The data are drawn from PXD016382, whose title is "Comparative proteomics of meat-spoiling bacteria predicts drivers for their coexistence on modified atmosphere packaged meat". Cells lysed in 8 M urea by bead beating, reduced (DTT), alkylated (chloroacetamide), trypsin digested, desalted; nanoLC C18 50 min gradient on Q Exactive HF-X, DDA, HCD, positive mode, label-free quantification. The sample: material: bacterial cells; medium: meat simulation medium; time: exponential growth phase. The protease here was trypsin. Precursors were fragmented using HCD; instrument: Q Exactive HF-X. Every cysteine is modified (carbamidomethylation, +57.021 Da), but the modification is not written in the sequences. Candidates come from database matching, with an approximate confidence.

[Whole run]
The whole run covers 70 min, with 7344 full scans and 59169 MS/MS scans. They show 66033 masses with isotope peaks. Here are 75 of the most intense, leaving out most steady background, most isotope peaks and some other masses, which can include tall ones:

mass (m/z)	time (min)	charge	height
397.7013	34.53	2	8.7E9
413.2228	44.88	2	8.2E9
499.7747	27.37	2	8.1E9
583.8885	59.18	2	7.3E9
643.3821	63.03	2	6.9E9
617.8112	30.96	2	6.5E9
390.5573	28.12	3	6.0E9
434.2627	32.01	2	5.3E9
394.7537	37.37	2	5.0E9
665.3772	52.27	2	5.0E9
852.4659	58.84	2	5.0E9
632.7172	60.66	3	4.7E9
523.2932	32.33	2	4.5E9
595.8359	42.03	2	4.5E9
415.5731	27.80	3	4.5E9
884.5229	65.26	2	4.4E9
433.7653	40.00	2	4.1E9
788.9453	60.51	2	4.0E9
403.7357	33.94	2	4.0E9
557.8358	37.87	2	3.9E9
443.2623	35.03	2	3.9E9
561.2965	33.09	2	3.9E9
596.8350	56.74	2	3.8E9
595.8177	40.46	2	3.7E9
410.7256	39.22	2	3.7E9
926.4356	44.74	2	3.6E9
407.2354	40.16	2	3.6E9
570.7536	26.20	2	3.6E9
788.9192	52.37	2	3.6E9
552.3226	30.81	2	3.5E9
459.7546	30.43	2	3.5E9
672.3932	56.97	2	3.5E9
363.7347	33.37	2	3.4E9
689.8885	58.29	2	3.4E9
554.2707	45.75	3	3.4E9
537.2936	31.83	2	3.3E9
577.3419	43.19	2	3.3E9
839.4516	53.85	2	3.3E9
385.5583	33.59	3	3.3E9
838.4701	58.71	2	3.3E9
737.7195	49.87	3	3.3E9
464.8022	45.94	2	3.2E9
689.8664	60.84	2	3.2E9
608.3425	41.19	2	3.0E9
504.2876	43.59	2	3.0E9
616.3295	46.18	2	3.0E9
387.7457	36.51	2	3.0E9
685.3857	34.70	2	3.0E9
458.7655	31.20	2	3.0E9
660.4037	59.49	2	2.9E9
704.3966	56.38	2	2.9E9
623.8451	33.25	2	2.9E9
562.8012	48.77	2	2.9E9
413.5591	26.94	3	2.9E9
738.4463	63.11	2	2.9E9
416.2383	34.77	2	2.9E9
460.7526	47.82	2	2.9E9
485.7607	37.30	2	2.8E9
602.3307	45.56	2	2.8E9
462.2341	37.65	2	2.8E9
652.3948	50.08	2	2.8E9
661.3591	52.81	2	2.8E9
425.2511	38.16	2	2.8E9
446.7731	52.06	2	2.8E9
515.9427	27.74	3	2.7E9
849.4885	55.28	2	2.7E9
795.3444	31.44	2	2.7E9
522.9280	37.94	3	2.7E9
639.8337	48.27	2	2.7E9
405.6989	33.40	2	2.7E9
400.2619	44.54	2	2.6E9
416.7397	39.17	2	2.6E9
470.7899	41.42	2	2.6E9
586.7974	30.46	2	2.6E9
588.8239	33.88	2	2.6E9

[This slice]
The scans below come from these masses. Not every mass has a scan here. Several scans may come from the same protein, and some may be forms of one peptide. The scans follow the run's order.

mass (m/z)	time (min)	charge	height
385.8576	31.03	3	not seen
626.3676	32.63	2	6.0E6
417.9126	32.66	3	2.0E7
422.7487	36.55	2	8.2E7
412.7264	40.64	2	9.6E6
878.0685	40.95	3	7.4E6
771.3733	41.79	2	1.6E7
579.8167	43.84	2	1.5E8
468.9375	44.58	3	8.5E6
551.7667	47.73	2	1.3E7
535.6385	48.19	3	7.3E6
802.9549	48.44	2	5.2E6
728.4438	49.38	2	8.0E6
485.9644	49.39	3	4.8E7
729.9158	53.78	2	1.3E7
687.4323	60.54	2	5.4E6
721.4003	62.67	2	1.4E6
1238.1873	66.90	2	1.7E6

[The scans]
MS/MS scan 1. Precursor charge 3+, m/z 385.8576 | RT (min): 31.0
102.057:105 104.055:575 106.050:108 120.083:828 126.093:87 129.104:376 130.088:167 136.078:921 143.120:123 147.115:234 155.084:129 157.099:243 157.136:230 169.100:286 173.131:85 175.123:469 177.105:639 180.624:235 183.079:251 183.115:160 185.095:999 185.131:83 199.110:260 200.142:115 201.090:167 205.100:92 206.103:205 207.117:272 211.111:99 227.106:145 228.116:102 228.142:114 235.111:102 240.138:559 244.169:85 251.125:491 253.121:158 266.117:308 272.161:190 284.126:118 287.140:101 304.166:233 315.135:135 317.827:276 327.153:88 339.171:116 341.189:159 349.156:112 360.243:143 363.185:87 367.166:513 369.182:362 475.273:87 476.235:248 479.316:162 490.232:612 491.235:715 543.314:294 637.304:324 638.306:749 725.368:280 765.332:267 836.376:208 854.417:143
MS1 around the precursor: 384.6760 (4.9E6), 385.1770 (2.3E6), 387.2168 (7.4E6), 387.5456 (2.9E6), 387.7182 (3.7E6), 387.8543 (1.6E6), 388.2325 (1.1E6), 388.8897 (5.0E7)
Interpretation: GFPESYDGKR
How sure: 75%
Also possible: none of these, 25%
Fragment ions:
102.057: immonium E
120.083: immonium F
136.078: immonium Y
175.123: y1
177.105: a2
180.624: y3(2+)
205.100: b2
317.827: y8(3+)
360.243: y3
363.185: y6(2+)
475.273: y4
476.235: y8(2+)
491.235: b9(2+)
725.368: y6
854.417: y7

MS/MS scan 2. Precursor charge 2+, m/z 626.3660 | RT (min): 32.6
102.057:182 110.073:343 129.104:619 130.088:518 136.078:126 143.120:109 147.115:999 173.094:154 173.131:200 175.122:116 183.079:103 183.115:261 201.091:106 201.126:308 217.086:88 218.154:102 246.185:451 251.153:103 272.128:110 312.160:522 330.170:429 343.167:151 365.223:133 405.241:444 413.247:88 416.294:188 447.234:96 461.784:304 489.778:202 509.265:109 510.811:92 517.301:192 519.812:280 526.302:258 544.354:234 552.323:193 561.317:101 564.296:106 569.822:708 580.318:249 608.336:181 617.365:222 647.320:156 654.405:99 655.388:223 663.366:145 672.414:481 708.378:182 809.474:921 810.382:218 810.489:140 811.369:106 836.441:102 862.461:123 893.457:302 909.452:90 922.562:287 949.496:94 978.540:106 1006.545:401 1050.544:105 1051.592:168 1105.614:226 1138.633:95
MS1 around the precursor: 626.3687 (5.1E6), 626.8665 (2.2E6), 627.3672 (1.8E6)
Interpretation: LSELHQQGLVK
How sure: 99%
Fragment ions:
102.057: immonium E
110.073: immonium H
129.104: y1-H2O
130.088: y1-NH3
147.115: y1
173.131: a2
183.115: b2-H2O
201.126: b2
217.086: int(SE)
246.185: y2
251.153: int(LH)
312.160: b3-H2O
330.170: b3
405.241: y7(2+)
416.294: y4
447.234: b8(2+)
461.784: y8(2+)
517.301: y9-H2O(2+)
526.302: y9(2+)
544.354: y5
552.323: a5
569.822: y10(2+)
580.318: b5
617.365: parent-H2O(2+)
655.388: y6-NH3
672.414: y6
708.378: b6
809.474: y7
836.441: b7
893.457: b8
922.562: y8
1006.545: b9
1105.614: b10
1138.633: y10
Probable second peptide in the scan: VGDAVYGAASADR (2+), giving y1 175.122, b3 272.128, b4 343.167, y7 647.320, y8 810.382, y9 909.452

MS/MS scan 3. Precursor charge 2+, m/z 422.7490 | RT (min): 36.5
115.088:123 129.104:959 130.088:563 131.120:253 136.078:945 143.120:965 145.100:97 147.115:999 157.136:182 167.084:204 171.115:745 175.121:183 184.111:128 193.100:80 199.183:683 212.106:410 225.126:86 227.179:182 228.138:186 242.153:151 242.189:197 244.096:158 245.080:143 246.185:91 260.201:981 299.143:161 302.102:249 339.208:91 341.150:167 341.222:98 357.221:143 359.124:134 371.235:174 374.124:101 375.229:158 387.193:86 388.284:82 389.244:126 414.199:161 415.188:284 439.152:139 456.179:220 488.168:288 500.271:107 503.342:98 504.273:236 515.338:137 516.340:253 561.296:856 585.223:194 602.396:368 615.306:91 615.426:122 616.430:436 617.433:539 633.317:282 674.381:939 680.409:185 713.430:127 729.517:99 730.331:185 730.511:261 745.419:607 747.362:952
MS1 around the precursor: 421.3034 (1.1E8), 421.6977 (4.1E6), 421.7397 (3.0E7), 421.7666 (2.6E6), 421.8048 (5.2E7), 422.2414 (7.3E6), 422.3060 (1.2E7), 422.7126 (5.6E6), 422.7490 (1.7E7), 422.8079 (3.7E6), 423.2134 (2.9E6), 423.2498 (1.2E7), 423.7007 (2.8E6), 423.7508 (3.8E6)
Interpretation: VAIGEDLK
How sure: 50%
Also possible: VALGEDLK, 50%
Fragment ions (top candidate):
129.104: y1-H2O
130.088: y1-NH3
143.120: a2
147.115: y1
171.115: b2
242.153: int(AIG)
242.189: y2-H2O
260.201: y2
302.102: int(GED)
341.222: b4
357.221: y3-H2O
375.229: y3
415.188: int(IGED)
504.273: y4
561.296: y5
674.381: y6
745.419: y7

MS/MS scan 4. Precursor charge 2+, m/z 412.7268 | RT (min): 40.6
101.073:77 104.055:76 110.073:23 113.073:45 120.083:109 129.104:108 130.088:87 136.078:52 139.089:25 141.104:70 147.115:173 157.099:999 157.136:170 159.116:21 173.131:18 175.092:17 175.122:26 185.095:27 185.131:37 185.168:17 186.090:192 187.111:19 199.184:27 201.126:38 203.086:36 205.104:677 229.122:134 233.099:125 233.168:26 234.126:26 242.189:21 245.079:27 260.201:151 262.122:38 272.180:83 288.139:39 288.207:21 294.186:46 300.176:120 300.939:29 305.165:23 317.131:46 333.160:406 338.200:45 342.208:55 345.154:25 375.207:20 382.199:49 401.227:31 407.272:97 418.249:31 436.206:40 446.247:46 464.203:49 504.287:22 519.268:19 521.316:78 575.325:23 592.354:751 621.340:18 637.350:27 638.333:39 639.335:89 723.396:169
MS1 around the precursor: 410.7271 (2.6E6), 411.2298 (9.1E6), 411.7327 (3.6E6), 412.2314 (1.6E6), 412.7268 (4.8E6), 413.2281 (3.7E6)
Interpretation: TMANFIK
How sure: 99%
Fragment ions:
104.055: immonium M
120.083: immonium F
129.104: y1-H2O
130.088: y1-NH3
147.115: y1
186.090: int(AN)
205.104: a2
233.099: b2
234.126: int(NF-CO)
242.189: y2-H2O
260.201: y2
262.122: int(NF)
317.131: int(MAN)
333.160: int(ANF)
375.207: int(NFI)
407.272: y3
446.247: int(ANFI)
464.203: int(MANF)
504.287: y4-NH3
521.316: y4
575.325: y5-NH3
592.354: y5
723.396: y6

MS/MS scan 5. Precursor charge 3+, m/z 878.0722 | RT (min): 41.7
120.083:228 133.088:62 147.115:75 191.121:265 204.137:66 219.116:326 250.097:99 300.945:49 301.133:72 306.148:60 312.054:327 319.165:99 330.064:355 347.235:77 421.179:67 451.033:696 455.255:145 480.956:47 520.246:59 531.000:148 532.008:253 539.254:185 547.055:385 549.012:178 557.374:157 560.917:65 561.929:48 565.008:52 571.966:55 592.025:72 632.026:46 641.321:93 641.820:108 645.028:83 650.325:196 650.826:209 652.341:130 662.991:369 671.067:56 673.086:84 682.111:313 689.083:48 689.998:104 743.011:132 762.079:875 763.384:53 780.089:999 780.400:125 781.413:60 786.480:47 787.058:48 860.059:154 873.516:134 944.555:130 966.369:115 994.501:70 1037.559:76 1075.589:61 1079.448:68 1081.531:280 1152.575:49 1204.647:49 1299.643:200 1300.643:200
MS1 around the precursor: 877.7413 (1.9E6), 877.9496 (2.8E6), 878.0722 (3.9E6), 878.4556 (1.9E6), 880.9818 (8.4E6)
Interpretation: YHYDDSGQINSM(ox)EMASTQPITVK at M+1
How sure: 55%
Also possible: YHYDDSGQIN(deam)SM(ox)EMASTQPITVK, 35%
Fragment ions (top candidate):
147.115: y1
301.133: b2
347.235: y3
557.374: y5
786.480: y7
873.516: y8
944.555: y9
966.369: b8
1075.589: y10
1079.448: b9
1204.647: y11

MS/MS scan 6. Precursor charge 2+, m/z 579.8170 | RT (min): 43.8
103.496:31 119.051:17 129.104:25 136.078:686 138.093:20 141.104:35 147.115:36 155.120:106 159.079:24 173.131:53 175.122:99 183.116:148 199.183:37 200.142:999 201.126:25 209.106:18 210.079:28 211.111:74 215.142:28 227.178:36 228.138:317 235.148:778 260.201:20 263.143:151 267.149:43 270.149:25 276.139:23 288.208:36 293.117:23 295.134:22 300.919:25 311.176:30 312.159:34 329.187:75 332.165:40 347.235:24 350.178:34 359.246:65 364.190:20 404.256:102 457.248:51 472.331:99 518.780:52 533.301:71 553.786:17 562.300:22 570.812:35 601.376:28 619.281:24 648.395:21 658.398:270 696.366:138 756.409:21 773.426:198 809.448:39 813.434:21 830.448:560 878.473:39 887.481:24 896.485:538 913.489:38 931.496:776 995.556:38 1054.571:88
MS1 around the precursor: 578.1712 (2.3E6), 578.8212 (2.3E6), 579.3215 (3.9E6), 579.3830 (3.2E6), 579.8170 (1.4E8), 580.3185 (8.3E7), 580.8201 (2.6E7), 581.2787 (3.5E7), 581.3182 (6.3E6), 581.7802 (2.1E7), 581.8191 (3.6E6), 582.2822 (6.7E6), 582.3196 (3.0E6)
Interpretation: YVSLYEGSLK
How sure: 99%
Fragment ions:
129.104: y1-H2O
136.078: immonium Y
147.115: y1
235.148: a2
260.201: y2
263.143: b2
332.165: b3-H2O
347.235: y3
350.178: b3
364.190: int(SLY)
404.256: y4
533.301: y5
570.812: parent-H2O(2+)
696.366: y6
809.448: y7
878.473: y8-H2O
896.485: y8
995.556: y9

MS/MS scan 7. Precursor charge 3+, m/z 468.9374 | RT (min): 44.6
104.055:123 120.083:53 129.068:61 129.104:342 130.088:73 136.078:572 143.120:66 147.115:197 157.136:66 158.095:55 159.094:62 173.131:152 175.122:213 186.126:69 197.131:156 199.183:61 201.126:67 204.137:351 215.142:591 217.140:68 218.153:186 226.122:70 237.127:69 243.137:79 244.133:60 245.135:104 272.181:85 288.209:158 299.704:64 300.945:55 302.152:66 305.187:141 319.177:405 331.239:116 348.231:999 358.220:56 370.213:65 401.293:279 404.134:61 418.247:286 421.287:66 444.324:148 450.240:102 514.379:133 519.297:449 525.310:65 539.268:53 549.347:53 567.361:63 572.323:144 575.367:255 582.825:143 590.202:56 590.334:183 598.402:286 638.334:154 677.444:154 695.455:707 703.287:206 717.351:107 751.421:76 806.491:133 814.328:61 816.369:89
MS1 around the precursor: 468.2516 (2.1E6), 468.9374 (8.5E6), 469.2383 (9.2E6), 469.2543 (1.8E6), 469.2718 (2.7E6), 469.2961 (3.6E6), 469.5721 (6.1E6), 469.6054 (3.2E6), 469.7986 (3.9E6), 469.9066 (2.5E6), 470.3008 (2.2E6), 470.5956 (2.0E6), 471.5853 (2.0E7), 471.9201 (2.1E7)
Interpretation: LDKDTSGIMLIAK
How sure: 90%
Fragment ions:
104.055: immonium M
129.104: y1-H2O
130.088: y1-NH3
147.115: y1
201.126: a2
218.153: y2
331.239: y3
444.324: y4
575.367: y5
717.351: b7

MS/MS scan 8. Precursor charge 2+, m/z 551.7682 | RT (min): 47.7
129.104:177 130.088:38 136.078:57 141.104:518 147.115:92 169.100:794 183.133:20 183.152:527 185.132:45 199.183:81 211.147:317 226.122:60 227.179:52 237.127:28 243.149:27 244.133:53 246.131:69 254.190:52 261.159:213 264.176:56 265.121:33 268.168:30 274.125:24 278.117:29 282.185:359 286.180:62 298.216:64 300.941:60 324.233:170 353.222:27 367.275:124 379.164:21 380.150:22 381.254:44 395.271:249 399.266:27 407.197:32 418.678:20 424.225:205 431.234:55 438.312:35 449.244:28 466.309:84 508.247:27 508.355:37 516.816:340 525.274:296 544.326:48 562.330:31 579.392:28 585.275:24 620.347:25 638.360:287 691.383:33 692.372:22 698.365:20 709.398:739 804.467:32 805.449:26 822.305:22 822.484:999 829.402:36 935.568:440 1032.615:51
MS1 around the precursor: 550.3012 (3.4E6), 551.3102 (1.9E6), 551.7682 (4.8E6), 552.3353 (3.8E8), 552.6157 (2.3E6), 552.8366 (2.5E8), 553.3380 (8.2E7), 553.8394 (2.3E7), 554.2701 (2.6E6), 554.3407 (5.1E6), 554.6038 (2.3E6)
Interpretation: CLMLGYSMK
How sure: 90%
Fragment ions:
129.104: y1-H2O
130.088: y1-NH3
136.078: immonium Y
147.115: y1
246.131: a2
274.125: b2
585.275: y5
698.365: y6
829.402: y7
Probable second peptide in the scan: APILALTYNK (2+), giving b2 169.100, y2 261.159, b3 282.185, b4 395.271, y3 424.225, b5 466.309, y4 525.274, b6 579.392, y5 638.360, y6 709.398, y7 822.484, y8 935.568, y9 1032.615

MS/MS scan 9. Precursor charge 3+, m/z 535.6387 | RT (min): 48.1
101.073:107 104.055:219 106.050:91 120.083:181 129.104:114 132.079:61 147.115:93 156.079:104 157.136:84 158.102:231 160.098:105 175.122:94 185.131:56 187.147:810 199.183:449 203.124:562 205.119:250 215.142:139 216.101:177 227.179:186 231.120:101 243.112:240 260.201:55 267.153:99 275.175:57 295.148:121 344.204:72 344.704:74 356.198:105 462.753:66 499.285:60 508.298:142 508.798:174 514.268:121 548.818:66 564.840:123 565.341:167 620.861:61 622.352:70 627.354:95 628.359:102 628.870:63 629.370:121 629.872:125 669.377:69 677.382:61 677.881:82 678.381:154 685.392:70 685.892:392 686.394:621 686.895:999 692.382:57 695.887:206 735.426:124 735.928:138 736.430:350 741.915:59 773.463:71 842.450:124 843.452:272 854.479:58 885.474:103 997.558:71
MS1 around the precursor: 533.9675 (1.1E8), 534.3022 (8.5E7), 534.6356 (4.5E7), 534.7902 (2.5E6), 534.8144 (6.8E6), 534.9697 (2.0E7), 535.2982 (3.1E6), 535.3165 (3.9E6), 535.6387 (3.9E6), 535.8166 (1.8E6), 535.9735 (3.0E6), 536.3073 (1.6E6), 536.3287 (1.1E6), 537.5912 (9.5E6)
Interpretation: TIFFVSHSLAQVQK
How sure: 99%
Fragment ions:
101.073: immonium Q
120.083: immonium F
129.104: y1-H2O
147.115: y1
187.147: a2
215.142: b2
275.175: y2
344.204: b3-H2O
499.285: y9(2+)
548.818: y10(2+)
622.352: y11(2+)
677.382: b6-H2O
695.887: y12(2+)
773.463: y7
997.558: y9

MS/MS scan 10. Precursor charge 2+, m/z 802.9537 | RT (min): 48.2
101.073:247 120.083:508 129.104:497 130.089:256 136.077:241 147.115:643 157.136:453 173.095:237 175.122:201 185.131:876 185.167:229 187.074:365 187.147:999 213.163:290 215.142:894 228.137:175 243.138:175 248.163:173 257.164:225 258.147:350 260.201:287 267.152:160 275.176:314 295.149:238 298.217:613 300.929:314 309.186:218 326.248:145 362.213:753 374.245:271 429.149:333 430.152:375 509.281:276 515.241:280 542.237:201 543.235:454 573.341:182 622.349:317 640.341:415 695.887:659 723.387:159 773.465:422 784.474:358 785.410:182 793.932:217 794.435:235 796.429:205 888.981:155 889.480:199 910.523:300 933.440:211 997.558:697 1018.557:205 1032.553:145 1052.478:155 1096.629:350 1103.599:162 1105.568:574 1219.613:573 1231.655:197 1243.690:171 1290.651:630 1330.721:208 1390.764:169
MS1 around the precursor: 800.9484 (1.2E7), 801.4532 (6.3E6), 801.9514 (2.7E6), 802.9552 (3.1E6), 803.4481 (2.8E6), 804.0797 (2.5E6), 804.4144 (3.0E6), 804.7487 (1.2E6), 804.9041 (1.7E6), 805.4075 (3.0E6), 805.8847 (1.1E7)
The same neutral mass as scan 9, at another charge and at about the same time. Recurring here: that scan's b2, y1, y2, y7, y9, y11(2+) and y12(2+).
Interpretation: TIFFVSHSLAQVQK
How sure: 99%
Fragment ions:
101.073: immonium Q
120.083: immonium F
129.104: y1-H2O
130.089: y1-NH3
147.115: y1
157.136: int(LA-CO)
185.131: int(LA)
187.147: a2
215.142: b2
228.137: int(QV)
257.164: y2-H2O
258.147: y2-NH3
267.152: int(FF-CO)
275.176: y2
295.149: int(FF)
362.213: b3
374.245: y3
509.281: b4
573.341: y5
622.349: y11(2+)
695.887: y12(2+)
773.465: y7
794.435: parent-NH3(2+)
910.523: y8
997.558: y9
1032.553: b9
1096.629: y10
1103.599: b10
1231.655: b11
1243.690: y11
1330.721: b12
1390.764: y12

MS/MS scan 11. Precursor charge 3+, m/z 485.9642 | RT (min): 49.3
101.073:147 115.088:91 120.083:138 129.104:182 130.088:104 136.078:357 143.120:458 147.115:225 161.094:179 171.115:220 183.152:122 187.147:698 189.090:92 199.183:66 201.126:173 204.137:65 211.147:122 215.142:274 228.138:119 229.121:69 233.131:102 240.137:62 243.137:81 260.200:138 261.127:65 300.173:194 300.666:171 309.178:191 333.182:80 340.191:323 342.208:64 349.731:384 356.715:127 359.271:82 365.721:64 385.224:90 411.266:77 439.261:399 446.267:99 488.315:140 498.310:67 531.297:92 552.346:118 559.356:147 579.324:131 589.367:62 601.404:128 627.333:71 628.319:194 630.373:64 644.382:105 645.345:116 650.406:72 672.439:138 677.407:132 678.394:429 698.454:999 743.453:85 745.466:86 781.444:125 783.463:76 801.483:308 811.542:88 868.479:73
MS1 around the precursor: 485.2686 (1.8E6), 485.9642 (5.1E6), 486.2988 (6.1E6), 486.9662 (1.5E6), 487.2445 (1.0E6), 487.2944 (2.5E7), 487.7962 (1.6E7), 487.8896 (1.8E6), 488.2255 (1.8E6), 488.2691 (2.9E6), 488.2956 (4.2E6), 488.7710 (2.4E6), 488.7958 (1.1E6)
Interpretation: QKQPYLPLEVIK
How sure: 99%
Fragment ions:
101.073: a1
120.083: b2-H2O(2+)
129.104: y1-H2O
130.088: y1-NH3
136.078: immonium Y
147.115: y1
233.131: b4-NH3(2+)
240.137: b2-NH3
260.200: y2
340.191: int(PLE)
342.208: int(LEV)
349.731: y6(2+)
359.271: y3
385.224: b3
439.261: int(PLEV)
488.315: y4
552.346: int(PLEVI)
601.404: y5
627.333: b5-H2O
628.319: b5-NH3
645.345: b5
698.454: y6
811.542: y7
Probable second peptide in the scan: AVELLLEGK (2+), giving b2 171.115, y2 204.137, y3 333.182, y4 446.267, y5 559.356, y6 672.439, y7 801.483

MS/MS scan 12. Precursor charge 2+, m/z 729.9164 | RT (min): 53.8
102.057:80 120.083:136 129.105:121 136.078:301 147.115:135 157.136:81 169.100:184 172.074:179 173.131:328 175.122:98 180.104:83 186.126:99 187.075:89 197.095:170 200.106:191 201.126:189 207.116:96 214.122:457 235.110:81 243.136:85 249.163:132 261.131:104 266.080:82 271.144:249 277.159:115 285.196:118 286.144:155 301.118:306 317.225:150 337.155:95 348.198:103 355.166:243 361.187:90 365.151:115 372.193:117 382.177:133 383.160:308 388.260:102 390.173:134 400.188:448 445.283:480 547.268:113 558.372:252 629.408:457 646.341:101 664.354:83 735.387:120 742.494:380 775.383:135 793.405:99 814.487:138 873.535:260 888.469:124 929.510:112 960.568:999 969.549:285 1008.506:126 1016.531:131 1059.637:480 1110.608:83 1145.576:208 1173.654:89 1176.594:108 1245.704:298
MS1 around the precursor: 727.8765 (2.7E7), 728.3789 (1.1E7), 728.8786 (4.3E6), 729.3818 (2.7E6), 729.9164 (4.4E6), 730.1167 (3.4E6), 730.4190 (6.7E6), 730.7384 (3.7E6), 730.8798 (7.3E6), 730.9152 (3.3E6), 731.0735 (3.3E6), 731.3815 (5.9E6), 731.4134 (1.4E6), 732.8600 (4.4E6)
Interpretation: VNGEVSMIAIGAGLK
How sure: 99%
Fragment ions:
102.057: immonium E
129.105: y1-H2O
147.115: y1
172.074: int(NG)
186.126: a2
187.075: int(GE)
197.095: b2-NH3
214.122: b2
271.144: b3
286.144: int(GEV)
301.118: int(NGE)
317.225: y3
372.193: a4
382.177: b4-H2O
383.160: b4-NH3
388.260: y4
400.188: b4
445.283: y5
558.372: y6
629.408: y7
742.494: y8
873.535: y9
960.568: y10
1059.637: y11
1245.704: y13
Probable second peptide in the scan: AGAIEQLEVWGER (2+), giving y1 175.122, b3 200.106, y3 361.187, y4 547.268, y5 646.341, y6 775.383, y7 888.469, y8 1016.531, y9 1145.576

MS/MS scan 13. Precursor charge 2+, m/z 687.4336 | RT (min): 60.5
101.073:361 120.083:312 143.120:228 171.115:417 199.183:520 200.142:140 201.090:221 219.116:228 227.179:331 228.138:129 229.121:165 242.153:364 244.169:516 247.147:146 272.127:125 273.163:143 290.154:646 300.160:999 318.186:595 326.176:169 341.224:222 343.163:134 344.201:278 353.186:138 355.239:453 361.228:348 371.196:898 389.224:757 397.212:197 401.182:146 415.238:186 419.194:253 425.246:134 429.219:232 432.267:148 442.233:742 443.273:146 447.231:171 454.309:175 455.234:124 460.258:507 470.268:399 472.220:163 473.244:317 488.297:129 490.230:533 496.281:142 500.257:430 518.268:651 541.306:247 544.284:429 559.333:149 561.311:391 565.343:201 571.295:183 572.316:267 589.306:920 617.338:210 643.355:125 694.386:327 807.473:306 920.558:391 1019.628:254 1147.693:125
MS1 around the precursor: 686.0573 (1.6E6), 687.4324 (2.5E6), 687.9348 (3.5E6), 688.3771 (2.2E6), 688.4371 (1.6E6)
Interpretation: LLQVLLSYSLPK
How sure: 99%
Fragment ions:
101.073: immonium Q
199.183: a2
227.179: b2
244.169: y2
355.239: b3
454.309: b4
565.343: y10-H2O(2+)
694.386: y6
807.473: y7
920.558: y8
1019.628: y9
1147.693: y10

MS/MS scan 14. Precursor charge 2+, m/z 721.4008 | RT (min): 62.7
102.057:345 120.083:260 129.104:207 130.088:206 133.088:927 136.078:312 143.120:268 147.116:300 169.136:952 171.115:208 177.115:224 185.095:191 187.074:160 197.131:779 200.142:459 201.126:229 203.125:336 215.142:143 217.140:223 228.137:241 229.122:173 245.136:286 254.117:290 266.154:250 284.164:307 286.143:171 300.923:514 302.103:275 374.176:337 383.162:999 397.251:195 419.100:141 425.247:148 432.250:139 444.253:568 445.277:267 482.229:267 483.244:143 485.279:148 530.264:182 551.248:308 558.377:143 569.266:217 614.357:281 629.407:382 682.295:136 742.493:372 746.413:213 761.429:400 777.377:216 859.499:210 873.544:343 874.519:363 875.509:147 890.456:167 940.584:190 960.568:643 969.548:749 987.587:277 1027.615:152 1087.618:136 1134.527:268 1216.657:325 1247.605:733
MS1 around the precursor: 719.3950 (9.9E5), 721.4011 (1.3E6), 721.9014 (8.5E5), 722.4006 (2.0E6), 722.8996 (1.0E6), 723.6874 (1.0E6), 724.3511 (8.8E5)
Against scan 12, the neutral mass is about 17.03 Da lighter. Recurring here: that scan's y1, y7, y8 and y10. Moved by the same mass: scan 12's b3 to 254.117, b4 to 383.162.
Interpretation: VN(-nh3)GEVSMIAIGAGLK
How sure: 70%
Also possible: none of these, 30%
Fragment ions:
102.057: immonium E
129.104: y1-H2O
130.088: y1-NH3
147.116: y1
254.117: b3
286.143: int(GEV)
383.162: b4
482.229: b5
551.248: b6-H2O
569.266: b6
629.407: y7
682.295: b7-H2O
742.493: y8
960.568: y10

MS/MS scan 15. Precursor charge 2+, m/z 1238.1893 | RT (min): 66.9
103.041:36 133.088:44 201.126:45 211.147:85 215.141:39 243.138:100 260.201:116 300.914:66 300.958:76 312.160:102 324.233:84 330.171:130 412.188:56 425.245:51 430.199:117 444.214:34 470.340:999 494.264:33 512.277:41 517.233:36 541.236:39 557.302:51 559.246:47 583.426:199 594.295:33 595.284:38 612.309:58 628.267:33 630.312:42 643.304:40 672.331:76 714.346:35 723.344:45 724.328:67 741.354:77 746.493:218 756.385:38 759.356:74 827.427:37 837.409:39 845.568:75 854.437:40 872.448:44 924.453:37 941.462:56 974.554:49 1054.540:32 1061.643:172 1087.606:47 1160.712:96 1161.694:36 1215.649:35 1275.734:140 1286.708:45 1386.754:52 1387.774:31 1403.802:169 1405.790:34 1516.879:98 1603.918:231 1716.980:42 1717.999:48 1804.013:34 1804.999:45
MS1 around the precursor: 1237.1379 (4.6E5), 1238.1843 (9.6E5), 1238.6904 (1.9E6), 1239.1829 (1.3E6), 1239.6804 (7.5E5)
Interpretation: IESLNDSLSLQDVSEVYLPLIK
How sure: 99%
Fragment ions:
201.126: int(SL)
211.147: int(LP)
215.141: a2
243.138: b2
260.201: y2
312.160: b3-H2O
324.233: int(LPL)
330.171: b3
425.245: b4-H2O
430.199: int(SLND)
444.214: int(ESLN)
470.340: y4
557.302: b5
583.426: y5
672.331: b6
741.354: b7-H2O
746.493: y6
759.356: b7
845.568: y7
854.437: b8-H2O
872.448: b8
941.462: b9-H2O
1061.643: y9
1160.712: y10
1275.734: y11
1386.754: y12-NH3
1403.802: y12
1516.879: y13
1603.918: y14

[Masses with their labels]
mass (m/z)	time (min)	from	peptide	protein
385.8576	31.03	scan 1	GFPESYDGKR (uncertain)	coaA, if the peptide is right
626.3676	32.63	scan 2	LSELHQQGLVK	yjbO
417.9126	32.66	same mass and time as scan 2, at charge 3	LSELHQQGLVK	yjbO
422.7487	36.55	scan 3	VAIGEDLK (I or L uncertain)	Teichoic acid ABC transporter ATP-binding protein (A0A1D2LZJ6)
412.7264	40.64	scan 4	TMANFIK	yjbO
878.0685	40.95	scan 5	YHYDDSGQINSM(ox)EMASTQPITVK at M+1 (uncertain)	Teichoic acid ABC transporter ATP-binding protein (A0A1D2LZJ6)
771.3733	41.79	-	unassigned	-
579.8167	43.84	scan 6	YVSLYEGSLK	Teichoic acid ABC transporter ATP-binding protein (A0A1D2LZJ6)
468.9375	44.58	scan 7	LDKDTSGIMLIAK	yjbO
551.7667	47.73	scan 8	CLMLGYSMK	Teichoic acid ABC transporter ATP-binding protein (A0A1D2LZJ6)
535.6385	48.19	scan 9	TIFFVSHSLAQVQK	Teichoic acid ABC transporter ATP-binding protein (A0A1D2LZJ6)
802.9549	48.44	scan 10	TIFFVSHSLAQVQK	Teichoic acid ABC transporter ATP-binding protein (A0A1D2LZJ6)
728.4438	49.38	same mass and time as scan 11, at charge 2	QKQPYLPLEVIK	Teichoic acid ABC transporter ATP-binding protein (A0A1D2LZJ6)
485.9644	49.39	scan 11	QKQPYLPLEVIK	Teichoic acid ABC transporter ATP-binding protein (A0A1D2LZJ6)
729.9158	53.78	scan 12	VNGEVSMIAIGAGLK	Teichoic acid ABC transporter ATP-binding protein (A0A1D2LZJ6)
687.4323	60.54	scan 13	LLQVLLSYSLPK	coaA
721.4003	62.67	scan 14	VN(-nh3)GEVSMIAIGAGLK (uncertain)	Teichoic acid ABC transporter ATP-binding protein (A0A1D2LZJ6), if the peptide is right
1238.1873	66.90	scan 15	IESLNDSLSLQDVSEVYLPLIK	coaA

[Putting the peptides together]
- Scans 2, 4 and 7: 3 peptides of Pseudouridine synthase (yjbO, A0A2X0QQA0). These scans cover residues 109-115, 133-145 and 153-163 of its 293 residues.
- Scans 3, 5, 6, 8, 9, 10, 11 and 12: 7 peptides of Teichoic acid ABC transporter ATP-binding protein (CNY62_01045, A0A1D2LZJ6). These scans cover residues 83-97, 110-118, 195-208, 260-271, 374-381 and 463-495 of its 534 residues. Scan 14 may belong here too.
- Scans 13 and 15: 2 peptides of Pantothenate kinase (coaA, A0A1D2KVT5). These scans cover residues 33-54 and 101-112 of its 305 residues. Scan 1 may belong here too.